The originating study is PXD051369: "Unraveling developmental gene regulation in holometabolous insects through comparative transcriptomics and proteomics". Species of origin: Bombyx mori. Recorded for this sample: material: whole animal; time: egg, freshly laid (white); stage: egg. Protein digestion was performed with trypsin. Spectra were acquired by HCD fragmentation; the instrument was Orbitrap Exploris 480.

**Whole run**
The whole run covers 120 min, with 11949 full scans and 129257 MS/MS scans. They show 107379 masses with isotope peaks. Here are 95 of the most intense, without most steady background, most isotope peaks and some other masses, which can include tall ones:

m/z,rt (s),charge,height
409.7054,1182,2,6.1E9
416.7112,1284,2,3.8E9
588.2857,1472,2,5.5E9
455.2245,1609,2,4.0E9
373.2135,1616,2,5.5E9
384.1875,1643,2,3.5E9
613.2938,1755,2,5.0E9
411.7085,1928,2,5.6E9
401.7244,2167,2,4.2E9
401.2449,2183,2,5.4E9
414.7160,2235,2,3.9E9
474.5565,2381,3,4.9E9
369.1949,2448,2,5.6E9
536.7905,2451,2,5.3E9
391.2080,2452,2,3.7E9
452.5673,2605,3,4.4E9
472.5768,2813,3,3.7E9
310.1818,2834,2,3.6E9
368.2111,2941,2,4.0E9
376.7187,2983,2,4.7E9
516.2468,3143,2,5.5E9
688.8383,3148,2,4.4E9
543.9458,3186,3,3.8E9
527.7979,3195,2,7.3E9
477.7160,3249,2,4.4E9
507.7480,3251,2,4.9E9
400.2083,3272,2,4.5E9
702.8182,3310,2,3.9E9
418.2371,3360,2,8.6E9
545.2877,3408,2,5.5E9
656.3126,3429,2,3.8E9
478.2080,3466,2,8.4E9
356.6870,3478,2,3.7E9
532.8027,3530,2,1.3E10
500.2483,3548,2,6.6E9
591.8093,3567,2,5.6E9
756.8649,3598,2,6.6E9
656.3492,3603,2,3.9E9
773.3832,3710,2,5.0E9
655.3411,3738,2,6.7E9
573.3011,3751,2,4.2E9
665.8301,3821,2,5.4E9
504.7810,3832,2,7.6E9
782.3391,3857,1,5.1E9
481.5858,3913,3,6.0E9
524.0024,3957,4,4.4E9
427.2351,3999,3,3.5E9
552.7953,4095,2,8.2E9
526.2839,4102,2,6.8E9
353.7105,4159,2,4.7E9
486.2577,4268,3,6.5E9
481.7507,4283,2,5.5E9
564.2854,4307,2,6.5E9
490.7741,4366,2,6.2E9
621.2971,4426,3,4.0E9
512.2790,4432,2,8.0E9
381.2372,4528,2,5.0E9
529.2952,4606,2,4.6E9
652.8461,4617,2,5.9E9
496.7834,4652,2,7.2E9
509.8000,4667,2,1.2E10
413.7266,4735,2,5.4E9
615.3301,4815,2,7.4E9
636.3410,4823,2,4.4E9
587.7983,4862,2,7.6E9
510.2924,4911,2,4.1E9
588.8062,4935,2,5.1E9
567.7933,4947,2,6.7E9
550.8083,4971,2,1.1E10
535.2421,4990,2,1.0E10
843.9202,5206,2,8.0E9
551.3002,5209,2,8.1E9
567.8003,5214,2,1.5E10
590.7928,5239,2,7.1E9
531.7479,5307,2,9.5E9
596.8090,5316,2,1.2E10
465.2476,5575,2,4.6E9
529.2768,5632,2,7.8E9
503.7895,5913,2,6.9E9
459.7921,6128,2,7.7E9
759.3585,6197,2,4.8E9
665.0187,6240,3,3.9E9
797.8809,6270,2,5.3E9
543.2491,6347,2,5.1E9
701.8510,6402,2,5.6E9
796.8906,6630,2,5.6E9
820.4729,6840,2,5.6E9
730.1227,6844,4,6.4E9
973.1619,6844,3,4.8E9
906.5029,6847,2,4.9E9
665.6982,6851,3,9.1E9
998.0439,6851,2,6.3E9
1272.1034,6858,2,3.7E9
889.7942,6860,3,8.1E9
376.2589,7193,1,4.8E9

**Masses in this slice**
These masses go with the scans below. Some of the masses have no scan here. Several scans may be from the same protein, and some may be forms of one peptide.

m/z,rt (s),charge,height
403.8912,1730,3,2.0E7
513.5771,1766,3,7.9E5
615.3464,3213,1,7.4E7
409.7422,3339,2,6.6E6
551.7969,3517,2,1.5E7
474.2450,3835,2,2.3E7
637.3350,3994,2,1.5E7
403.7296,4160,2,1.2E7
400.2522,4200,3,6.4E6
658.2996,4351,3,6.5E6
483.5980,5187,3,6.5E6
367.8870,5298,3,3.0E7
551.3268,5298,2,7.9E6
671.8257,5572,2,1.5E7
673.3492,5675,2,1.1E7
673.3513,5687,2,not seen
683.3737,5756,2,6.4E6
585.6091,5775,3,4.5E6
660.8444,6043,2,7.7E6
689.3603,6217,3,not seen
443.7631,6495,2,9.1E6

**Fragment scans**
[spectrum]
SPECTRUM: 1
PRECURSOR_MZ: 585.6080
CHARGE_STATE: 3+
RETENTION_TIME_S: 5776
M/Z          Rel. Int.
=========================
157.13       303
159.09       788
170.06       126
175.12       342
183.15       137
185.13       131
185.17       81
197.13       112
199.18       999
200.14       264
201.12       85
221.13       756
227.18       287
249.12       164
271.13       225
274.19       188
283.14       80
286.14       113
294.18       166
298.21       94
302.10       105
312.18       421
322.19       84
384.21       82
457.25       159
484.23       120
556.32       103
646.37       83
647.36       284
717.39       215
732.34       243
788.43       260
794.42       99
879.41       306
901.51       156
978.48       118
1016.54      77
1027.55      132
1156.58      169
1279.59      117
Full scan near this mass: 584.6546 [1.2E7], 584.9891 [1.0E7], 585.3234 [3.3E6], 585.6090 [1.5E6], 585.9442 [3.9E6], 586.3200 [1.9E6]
Best match: TFNIGDEVFFTGDHR
Assignment confidence: 0.99
Fragment ions: y1 175.12 | a2 221.13 | b2 249.12 | internal-IGD 286.14 | internal-GDE 302.10 | y2 312.18 | y4 484.23 | y6 732.34 | y7 879.41 | y8 978.48

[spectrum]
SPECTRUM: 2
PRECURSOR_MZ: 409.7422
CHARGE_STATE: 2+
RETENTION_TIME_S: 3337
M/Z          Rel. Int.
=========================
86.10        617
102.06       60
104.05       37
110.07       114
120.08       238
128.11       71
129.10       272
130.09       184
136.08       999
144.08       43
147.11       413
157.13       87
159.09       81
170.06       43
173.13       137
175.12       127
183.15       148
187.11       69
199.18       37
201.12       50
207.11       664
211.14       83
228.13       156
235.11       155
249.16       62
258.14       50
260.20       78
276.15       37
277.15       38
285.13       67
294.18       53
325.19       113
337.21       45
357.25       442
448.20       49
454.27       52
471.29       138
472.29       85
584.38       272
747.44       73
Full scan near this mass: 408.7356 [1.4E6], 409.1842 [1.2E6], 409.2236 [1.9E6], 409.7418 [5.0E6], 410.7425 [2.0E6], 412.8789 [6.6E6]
Best match: AYLNPIK
Assignment confidence: 0.99
Fragment ions: imm(L/I) 86.10 | y1-H2O 129.10 | y1-NH3 130.09 | imm(Y) 136.08 | y1 147.11 | internal-PI-CO 183.15 | a2 207.11 | internal-PI 211.14 | internal-LN 228.13 | b2 235.11 | internal-YL-CO 249.16 | y2 260.20 | internal-YL 277.15 | internal-LNP 325.19 | y3 357.25 | y4-NH3 454.27 | y4 471.29 | y5 584.38 | y6 747.44

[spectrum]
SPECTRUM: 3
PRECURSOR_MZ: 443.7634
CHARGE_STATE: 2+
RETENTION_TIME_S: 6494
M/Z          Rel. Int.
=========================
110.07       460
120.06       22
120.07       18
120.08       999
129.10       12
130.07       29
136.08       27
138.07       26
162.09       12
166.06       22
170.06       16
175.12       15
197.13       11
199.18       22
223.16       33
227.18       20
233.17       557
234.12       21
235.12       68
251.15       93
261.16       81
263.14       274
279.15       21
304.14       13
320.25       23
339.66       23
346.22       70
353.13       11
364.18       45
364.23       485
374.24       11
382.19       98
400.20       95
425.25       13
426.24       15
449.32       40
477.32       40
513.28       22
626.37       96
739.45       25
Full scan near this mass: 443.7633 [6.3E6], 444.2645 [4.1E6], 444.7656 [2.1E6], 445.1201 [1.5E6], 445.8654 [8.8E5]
Best match: FILLHPF
Assignment confidence: 0.98
Fragment ions: imm(H) 110.07 | imm(F) 120.08 | internal-IL-CO 199.18 | internal-LH-CO 223.16 | internal-IL 227.18 | a2 233.17 | internal-HP 235.12 | internal-LH 251.15 | b2 261.16 | y2 263.14 | internal-LLH 364.23 | b3 374.24 | y3-H2O 382.19 | y3 400.20 | internal-ILLH 477.32 | y4 513.28 | y5 626.37 | y6 739.45

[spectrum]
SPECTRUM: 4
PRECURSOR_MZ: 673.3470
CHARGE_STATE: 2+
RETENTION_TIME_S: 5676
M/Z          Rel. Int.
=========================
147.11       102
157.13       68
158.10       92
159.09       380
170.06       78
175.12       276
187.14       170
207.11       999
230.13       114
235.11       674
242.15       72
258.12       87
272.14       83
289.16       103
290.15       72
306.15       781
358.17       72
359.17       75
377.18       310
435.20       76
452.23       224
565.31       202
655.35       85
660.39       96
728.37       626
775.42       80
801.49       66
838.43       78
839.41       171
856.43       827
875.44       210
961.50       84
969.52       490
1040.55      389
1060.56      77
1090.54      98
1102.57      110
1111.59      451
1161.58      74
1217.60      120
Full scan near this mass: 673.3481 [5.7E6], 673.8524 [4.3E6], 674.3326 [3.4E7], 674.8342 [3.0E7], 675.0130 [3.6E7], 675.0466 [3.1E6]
Best match: SFAAIQYLYNR
Assignment confidence: 0.99
Fragment ions: y1 175.12 | a2 207.11 | b2 235.11 | internal-IQ 242.15 | y2-NH3 272.14 | y2 289.16 | internal-FAA 290.15 | b3 306.15 | b4-H2O 359.17 | b4 377.18 | y3-NH3 435.20 | y3 452.23 | y4 565.31 | y5 728.37 | y6-NH3 839.41 | y6 856.43 | y7 969.52 | y8 1040.55 | y9 1111.59
Likely co-fragmented peptide: WAEWDATELVK [z=2] - y1 147.11 | b2 258.12 | y6 660.39 | y7 775.42 | y8 961.50 | y9 1090.54 | y10 1161.58

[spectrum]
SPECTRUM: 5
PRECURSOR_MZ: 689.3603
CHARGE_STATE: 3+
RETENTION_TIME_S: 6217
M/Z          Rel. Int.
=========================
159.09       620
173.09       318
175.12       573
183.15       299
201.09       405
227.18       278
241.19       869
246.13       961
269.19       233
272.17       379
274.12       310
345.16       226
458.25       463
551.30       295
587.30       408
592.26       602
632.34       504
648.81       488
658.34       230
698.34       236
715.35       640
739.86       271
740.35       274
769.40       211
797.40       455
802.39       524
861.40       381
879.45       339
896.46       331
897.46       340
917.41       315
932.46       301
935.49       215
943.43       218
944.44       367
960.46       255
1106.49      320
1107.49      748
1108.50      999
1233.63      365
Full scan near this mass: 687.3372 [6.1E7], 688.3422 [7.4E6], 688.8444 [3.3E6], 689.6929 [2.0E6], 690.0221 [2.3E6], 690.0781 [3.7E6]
Best match: C(cam)IALNFITTVYHPTGTTR with an M+1 precursor
Assignment confidence: 0.90
Fragment ions: y1 175.12 | a2 246.13 | b2 274.12 | b3 345.16 | b4 458.25 | y6 632.34 | y7 769.40 | y16(2+) 896.46 | y8 932.46 | y11 1233.63

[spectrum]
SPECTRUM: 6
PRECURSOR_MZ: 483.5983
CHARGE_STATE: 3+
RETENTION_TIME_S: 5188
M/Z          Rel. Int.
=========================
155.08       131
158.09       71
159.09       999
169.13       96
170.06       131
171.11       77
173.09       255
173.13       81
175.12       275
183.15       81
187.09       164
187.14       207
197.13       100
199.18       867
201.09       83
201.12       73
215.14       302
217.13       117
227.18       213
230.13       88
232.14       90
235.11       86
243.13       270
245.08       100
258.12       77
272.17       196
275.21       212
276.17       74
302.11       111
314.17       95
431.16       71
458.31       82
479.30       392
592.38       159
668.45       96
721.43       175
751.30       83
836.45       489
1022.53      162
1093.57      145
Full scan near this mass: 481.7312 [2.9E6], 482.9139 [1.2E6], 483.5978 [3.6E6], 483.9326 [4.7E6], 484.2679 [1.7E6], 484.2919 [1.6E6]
Best match: IIEAWDEIGFKK
Assignment confidence: 0.99
Fragment ions: imm(W) 159.09 | internal-IG 171.11 | internal-EA-CO 173.09 | a2 199.18 | internal-EA 201.09 | internal-IE-CO 215.14 | b2 227.18 | internal-AW-CO 230.13 | internal-IE 243.13 | internal-DE 245.08 | internal-AW 258.12 | y2 275.21 | internal-FK 276.17 | internal-WD 302.11 | internal-IEA 314.17 | internal-WDE 431.16 | y4 479.30 | y5 592.38 | y6 721.43 | y7 836.45 | y8 1022.53 | y9 1093.57

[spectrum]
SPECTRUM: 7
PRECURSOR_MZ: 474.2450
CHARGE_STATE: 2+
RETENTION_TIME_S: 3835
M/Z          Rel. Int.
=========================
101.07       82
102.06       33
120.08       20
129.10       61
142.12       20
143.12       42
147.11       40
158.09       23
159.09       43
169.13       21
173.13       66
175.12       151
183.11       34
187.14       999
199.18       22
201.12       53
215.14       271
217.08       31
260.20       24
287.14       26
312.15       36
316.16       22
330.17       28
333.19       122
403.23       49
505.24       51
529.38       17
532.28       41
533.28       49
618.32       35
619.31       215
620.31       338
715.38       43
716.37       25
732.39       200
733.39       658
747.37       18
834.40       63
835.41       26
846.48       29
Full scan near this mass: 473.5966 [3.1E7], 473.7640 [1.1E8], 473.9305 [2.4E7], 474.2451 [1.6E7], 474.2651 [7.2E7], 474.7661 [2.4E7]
Best match: LSEIGN(deam)WK
Assignment confidence: 0.90
Fragment ions: imm(E) 102.06 | y1-H2O 129.10 | y1 147.11 | imm(W) 159.09 | a2 173.13 | b2-H2O 183.11 | b2 201.12 | b3-H2O 312.15 | b3 330.17 | y2 333.19 | y4 505.24 | y5 618.32 | y6 747.37 | y7 834.40

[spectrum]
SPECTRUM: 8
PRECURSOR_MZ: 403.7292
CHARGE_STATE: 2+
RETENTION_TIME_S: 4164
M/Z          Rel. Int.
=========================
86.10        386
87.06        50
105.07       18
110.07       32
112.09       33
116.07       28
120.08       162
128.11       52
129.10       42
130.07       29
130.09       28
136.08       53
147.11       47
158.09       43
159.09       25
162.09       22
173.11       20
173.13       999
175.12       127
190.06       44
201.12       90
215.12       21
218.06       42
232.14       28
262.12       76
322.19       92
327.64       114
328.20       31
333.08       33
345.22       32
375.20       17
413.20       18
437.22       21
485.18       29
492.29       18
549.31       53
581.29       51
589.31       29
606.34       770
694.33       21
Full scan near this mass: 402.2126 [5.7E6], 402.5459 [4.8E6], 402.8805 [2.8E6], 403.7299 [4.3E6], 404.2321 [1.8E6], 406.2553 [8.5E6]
Best match: SIGGFLGR
Assignment confidence: 0.99
Fragment ions: imm(L/I) 86.10 | imm(R-NH3) 112.09 | imm(F) 120.08 | y1-NH3 158.09 | a2 173.13 | y1 175.12 | b2 201.12 | y2-NH3 215.12 | y2 232.14 | internal-GGF 262.12 | y3-NH3 328.20 | y3 345.22 | internal-IGGF 375.20 | y4 492.29 | y5 549.31 | y6-NH3 589.31 | y6 606.34

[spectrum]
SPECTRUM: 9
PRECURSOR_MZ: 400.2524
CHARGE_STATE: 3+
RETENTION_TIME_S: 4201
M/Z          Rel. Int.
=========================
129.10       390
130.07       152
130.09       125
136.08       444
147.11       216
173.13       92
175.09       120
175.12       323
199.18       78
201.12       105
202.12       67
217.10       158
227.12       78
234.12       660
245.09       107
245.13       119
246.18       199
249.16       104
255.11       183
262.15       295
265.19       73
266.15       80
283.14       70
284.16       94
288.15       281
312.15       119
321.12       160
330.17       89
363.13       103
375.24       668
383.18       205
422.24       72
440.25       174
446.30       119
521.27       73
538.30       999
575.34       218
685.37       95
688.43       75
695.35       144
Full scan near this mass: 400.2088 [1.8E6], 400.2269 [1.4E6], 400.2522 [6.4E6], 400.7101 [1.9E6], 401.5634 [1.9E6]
Best match: VKPSVIESIVK
Assignment confidence: 0.90
Fragment ions: y1-H2O 129.10 | y1-NH3 130.09 | y1 147.11 | y2 246.18 | y4 446.30 | y5 575.34 | y6 688.43

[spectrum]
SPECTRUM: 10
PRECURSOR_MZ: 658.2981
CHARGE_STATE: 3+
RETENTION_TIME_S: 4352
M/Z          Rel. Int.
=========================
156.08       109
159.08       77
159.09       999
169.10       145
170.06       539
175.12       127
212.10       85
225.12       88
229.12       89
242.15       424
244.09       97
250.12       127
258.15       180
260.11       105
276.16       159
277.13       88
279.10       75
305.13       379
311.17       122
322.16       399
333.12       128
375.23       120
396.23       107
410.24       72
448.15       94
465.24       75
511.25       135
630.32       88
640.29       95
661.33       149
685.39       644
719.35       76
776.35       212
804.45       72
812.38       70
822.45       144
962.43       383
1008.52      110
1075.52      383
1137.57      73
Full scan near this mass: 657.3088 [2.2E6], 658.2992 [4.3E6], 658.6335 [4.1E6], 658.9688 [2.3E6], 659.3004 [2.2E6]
Best match: WYDAGNEEWHPNVVEK
Assignment confidence: 0.99
Fragment ions: imm(W) 159.09 | internal-DAG 244.09 | y2-H2O 258.15 | y2 276.16 | internal-PNV 311.17 | a2 322.16 | y3 375.23 | internal-PNVV 410.24 | y6 685.39 | y12(2+) 719.35 | y7-H2O 804.45 | y14(2+) 812.38 | y7 822.45 | y8 1008.52 | y9 1137.57
Likely co-fragmented peptide: LQIWDTAGQER [z=2] - y1 175.12 | b2 242.15 | y6 661.33 | y7 776.35 | y8 962.43 | y9 1075.52

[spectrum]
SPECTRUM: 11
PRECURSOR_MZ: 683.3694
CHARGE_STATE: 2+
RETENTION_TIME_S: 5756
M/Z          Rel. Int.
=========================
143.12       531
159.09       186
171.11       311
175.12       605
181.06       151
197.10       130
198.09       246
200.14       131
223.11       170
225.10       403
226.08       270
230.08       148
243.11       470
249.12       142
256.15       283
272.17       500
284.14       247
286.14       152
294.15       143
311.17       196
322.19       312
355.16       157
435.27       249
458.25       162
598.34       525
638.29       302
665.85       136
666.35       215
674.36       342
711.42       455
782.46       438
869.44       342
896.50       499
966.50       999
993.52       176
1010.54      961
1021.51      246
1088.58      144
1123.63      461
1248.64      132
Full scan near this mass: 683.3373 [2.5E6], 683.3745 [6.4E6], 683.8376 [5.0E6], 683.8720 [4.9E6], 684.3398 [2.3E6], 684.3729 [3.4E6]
Best match: QNINNALYIFR
Assignment confidence: 0.99
Fragment ions: y1 175.12 | b2-H2O 225.10 | b2-NH3 226.08 | b2 243.11 | y2 322.19 | y3 435.27 | y4 598.34 | b6-NH3 638.29 | parent-H2O(2+) 674.36 | y5 711.42 | y6 782.46 | y7 896.50 | y8-NH3 993.52 | y8 1010.54 | y9 1123.63

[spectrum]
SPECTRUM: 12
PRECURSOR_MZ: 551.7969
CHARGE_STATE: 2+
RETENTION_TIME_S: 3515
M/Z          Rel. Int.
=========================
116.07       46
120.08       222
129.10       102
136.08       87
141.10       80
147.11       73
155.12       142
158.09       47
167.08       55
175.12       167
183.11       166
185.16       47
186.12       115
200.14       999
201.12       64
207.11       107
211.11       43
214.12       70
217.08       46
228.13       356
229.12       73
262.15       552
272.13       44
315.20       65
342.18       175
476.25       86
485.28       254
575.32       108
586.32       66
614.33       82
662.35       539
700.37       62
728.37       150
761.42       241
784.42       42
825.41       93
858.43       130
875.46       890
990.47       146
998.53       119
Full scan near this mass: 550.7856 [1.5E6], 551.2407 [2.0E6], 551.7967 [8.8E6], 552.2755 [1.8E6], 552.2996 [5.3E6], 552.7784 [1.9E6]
Best match: NINVSVVDSR
Assignment confidence: 0.99
Fragment ions: y1-NH3 158.09 | y1 175.12 | internal-NV-CO 186.12 | a2 200.14 | b2-NH3 211.11 | internal-NV 214.12 | b2 228.13 | y2 262.15 | b3 342.18 | y4 476.25 | y5 575.32 | y6 662.35 | y7 761.42 | y8-NH3 858.43 | y8 875.46

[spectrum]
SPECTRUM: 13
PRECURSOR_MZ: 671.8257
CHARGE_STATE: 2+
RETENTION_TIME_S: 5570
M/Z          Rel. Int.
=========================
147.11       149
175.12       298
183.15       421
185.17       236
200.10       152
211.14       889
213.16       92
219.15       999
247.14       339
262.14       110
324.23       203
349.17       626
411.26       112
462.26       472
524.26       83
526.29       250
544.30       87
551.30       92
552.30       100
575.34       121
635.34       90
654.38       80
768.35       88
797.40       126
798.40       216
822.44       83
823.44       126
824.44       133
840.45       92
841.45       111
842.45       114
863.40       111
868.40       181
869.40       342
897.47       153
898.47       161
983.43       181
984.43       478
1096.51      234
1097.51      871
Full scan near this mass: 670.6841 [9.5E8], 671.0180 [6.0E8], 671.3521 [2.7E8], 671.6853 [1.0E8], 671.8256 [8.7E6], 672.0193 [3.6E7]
Best match: FVLDTNEYWR
Assignment confidence: 0.99
Fragment ions: y1 175.12 | a2 219.15 | b2 247.14 | y3 524.26 | y6 868.40 | y7 983.43 | y8 1096.51

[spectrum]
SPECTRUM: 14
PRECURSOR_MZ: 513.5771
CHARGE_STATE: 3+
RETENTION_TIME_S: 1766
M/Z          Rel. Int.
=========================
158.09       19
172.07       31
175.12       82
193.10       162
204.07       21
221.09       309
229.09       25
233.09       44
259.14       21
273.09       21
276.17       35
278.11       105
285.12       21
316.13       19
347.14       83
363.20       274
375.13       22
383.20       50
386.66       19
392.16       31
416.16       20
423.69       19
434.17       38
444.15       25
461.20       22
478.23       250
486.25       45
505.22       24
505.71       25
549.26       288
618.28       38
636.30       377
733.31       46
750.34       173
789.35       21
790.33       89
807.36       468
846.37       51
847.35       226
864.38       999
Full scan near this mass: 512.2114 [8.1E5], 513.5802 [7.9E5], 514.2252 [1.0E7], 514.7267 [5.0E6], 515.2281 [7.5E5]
Best match: no peptide assigned

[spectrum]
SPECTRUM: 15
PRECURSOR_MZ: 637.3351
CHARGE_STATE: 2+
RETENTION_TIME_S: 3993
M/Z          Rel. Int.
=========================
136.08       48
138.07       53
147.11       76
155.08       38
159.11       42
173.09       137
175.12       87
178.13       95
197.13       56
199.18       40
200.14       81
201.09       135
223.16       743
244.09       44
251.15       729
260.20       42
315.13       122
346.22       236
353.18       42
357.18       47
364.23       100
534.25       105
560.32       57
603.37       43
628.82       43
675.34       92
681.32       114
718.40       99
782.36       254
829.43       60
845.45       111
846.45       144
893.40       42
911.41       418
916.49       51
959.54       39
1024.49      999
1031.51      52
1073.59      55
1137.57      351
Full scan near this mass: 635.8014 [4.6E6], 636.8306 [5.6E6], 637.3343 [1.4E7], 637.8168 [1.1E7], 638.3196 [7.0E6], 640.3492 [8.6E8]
Best match: AENLQDTELLK
Assignment confidence: 0.99
Fragment ions: y1 147.11 | a2 173.09 | b2 201.09 | y2 260.20 | b3 315.13 | y5 603.37 | parent-NH3(2+) 628.82 | y6 718.40 | y7-NH3 829.43 | y7 846.45 | y8 959.54 | y9 1073.59

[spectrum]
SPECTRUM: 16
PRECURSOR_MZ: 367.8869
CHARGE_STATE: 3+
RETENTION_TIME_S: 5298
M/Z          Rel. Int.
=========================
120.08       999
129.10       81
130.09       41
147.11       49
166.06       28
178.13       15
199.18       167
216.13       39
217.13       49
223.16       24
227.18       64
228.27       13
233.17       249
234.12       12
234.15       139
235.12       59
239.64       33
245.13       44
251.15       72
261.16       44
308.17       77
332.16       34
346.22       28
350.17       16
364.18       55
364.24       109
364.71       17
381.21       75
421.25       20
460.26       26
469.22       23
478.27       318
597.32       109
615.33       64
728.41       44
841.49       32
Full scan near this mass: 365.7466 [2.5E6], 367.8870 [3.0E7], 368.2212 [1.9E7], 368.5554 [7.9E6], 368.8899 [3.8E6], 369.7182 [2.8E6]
Compared with scan 3, this peptide measures about 215.13 Da heavier. Recurring here: that scan's b2. Shifted by that mass: that scan's y2 to 478.27 (y4 here), y3 to 615.33 (y5 here), y4 to 728.41 (y6 here), y5 to 841.49 (y7 here).
Best match: FILLHPFSK
Assignment confidence: 0.99
Fragment ions: imm(F) 120.08 | y1-H2O 129.10 | y1-NH3 130.09 | y1 147.11 | internal-IL-CO 199.18 | y2-H2O 216.13 | internal-PF-CO 217.13 | internal-LH-CO 223.16 | internal-IL 227.18 | a2 233.17 | y2 234.15 | internal-HP 235.12 | y4(2+) 239.64 | internal-PF 245.13 | internal-LH 251.15 | b2 261.16 | y5(2+) 308.17 | internal-PFS 332.16 | internal-LLH 364.24 | y6(2+) 364.71 | y3 381.21 | y7(2+) 421.25 | y4-H2O 460.26 | internal-HPFS 469.22 | y4 478.27 | y5-H2O 597.32 | y5 615.33 | y6 728.41 | y7 841.49

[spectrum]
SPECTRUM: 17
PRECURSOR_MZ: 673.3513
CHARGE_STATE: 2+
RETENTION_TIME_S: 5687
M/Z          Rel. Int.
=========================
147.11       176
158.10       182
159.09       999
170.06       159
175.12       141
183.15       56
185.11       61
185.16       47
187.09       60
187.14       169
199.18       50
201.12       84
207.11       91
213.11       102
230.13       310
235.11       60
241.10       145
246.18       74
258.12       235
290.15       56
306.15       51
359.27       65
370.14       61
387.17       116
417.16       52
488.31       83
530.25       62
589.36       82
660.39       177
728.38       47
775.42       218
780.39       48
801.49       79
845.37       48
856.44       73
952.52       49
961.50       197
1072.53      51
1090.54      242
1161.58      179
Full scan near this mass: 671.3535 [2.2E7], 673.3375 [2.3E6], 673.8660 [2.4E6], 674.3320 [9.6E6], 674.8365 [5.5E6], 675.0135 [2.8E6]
Same precursor as scan 4 and at about the same time. Shared peaks include scan 4's b2, b3, y1, y5 and y6.
Best match: SFAAIQYLYNR
Assignment confidence: 0.90
Fragment ions: y1 175.12 | a2 207.11 | b2 235.11 | b3 306.15 | y5 728.38 | y6 856.44
Likely co-fragmented peptide: WAEWDATELVK [z=2] - y1 147.11 | y2 246.18 | b2 258.12 | y3 359.27 | b3 387.17 | y4 488.31 | y5 589.36 | y6 660.39 | y7 775.42 | y8 961.50 | y9 1090.54 | y10 1161.58

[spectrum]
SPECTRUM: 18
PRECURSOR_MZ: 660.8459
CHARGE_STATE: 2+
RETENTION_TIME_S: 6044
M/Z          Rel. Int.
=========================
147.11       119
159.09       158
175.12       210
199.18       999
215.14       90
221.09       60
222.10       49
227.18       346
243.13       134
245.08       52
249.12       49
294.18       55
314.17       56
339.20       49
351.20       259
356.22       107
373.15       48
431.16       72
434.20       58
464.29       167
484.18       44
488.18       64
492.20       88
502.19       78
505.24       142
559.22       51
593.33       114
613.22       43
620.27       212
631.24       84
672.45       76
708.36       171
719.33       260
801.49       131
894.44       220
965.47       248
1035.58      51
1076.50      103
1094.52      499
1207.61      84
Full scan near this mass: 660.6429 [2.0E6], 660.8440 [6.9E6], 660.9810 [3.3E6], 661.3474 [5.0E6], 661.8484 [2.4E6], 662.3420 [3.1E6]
Against scan 6, this peptide measures about 128.10 Da lighter. Shared peaks include that scan's b2. Moved by the same mass: that scan's y2 to 147.11 (y1 here), y4 to 351.20 (y3 here), y5 to 464.29 (y4 here), y6 to 593.33 (y5 here), y7 to 708.36 (y6 here).
Best match: IIEAWDEIGFK
Assignment confidence: 0.99
Fragment ions: y1 147.11 | imm(W) 159.09 | a2 199.18 | internal-IE-CO 215.14 | b2 227.18 | internal-IE 243.13 | internal-DE 245.08 | y2 294.18 | internal-IEA 314.17 | y3 351.20 | b3 356.22 | internal-WDE 431.16 | y4 464.29 | internal-EAWD 502.19 | y5 593.33 | y6 708.36 | y7 894.44 | y8 965.47 | y9-H2O 1076.50 | y9 1094.52 | y10 1207.61

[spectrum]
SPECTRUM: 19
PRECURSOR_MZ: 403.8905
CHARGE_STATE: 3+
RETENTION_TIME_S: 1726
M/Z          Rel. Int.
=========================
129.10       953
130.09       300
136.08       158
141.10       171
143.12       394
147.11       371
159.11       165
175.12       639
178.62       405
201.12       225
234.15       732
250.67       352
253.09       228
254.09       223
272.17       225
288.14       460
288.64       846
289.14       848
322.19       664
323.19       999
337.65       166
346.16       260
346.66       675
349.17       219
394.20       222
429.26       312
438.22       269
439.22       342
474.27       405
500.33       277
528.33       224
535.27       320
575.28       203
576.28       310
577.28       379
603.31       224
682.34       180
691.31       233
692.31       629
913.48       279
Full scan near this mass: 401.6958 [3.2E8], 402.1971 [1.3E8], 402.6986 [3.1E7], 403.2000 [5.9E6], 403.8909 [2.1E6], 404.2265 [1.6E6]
Best match: APKPNVETTPR
Assignment confidence: 0.90
Fragment ions: a2 141.10 | y1 175.12 | y2 272.17 | y4 474.27 | y5 603.31 | y8 913.48

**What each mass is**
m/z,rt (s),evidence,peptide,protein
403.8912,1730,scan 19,APKPNVETTPR,Enoyl reductase (ER) domain-containing protein (A0A8R2C6D9)
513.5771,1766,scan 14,unknown,-
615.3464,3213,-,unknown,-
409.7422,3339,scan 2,AYLNPIK,Glucose-methanol-choline oxidoreductase N-terminal domain-containing protein (A0A8R2R6N7)
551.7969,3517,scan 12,NINVSVVDSR,Glucose-methanol-choline oxidoreductase N-terminal domain-containing protein (A0A8R2R6N7)
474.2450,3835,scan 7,LSEIGN(deam)WK,Glucose-methanol-choline oxidoreductase N-terminal domain-containing protein (A0A8R2R6N7)
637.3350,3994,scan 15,AENLQDTELLK,Glucose-methanol-choline oxidoreductase N-terminal domain-containing protein (A0A8R2R6N7)
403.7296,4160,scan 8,SIGGFLGR,Glucose-methanol-choline oxidoreductase N-terminal domain-containing protein (A0A8R2R6N7)
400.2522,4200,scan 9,VKPSVIESIVK,Glucose-methanol-choline oxidoreductase N-terminal domain-containing protein (A0A8R2R6N7)
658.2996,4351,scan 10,WYDAGNEEWHPNVVEK,Glucose-methanol-choline oxidoreductase N-terminal domain-containing protein (A0A8R2R6N7)
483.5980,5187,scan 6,IIEAWDEIGFKK,Glucose-methanol-choline oxidoreductase N-terminal domain-containing protein (A0A8R2R6N7)
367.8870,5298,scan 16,FILLHPFSK,Glucose-methanol-choline oxidoreductase N-terminal domain-containing protein (A0A8R2R6N7)
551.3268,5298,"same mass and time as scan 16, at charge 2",FILLHPFSK,Glucose-methanol-choline oxidoreductase N-terminal domain-containing protein (A0A8R2R6N7)
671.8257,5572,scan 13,FVLDTNEYWR,Glucose-methanol-choline oxidoreductase N-terminal domain-containing protein (A0A8R2R6N7)
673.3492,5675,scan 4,SFAAIQYLYNR,Glucose-methanol-choline oxidoreductase N-terminal domain-containing protein (A0A8R2R6N7)
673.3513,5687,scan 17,SFAAIQYLYNR,Glucose-methanol-choline oxidoreductase N-terminal domain-containing protein (A0A8R2R6N7)
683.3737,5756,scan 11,QNINNALYIFR,Glucose-methanol-choline oxidoreductase N-terminal domain-containing protein (A0A8R2R6N7)
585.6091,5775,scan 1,TFNIGDEVFFTGDHR,Enoyl reductase (ER) domain-containing protein (A0A8R2C6D9)
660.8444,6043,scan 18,IIEAWDEIGFK,Glucose-methanol-choline oxidoreductase N-terminal domain-containing protein (A0A8R2R6N7)
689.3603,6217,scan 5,C(cam)IALNFITTVYHPTGTTR with an M+1 precursor,Glucose-methanol-choline oxidoreductase N-terminal domain-containing protein (A0A8R2R6N7)
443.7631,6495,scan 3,FILLHPF,Glucose-methanol-choline oxidoreductase N-terminal domain-containing protein (A0A8R2R6N7)

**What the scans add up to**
- Scans 1 and 19: 2 peptides of Enoyl reductase (ER) domain-containing protein (A0A8R2C6D9). These scans cover residues 87-97 and 116-130 of its 372 residues.
- Scans 2, 3, 4, 5, 6, 7, 8, 9, 10, 11, 12, 13, 15, 16, 17 and 18: 15 peptides of Glucose-methanol-choline oxidoreductase N-terminal domain-containing protein (A0A8R2R6N7). These scans cover residues 69-76, 155-170, 175-185, 215-226, 257-263, 374-384, 434-464, 512-519, 528-555 and 559-568 of its 622 residues.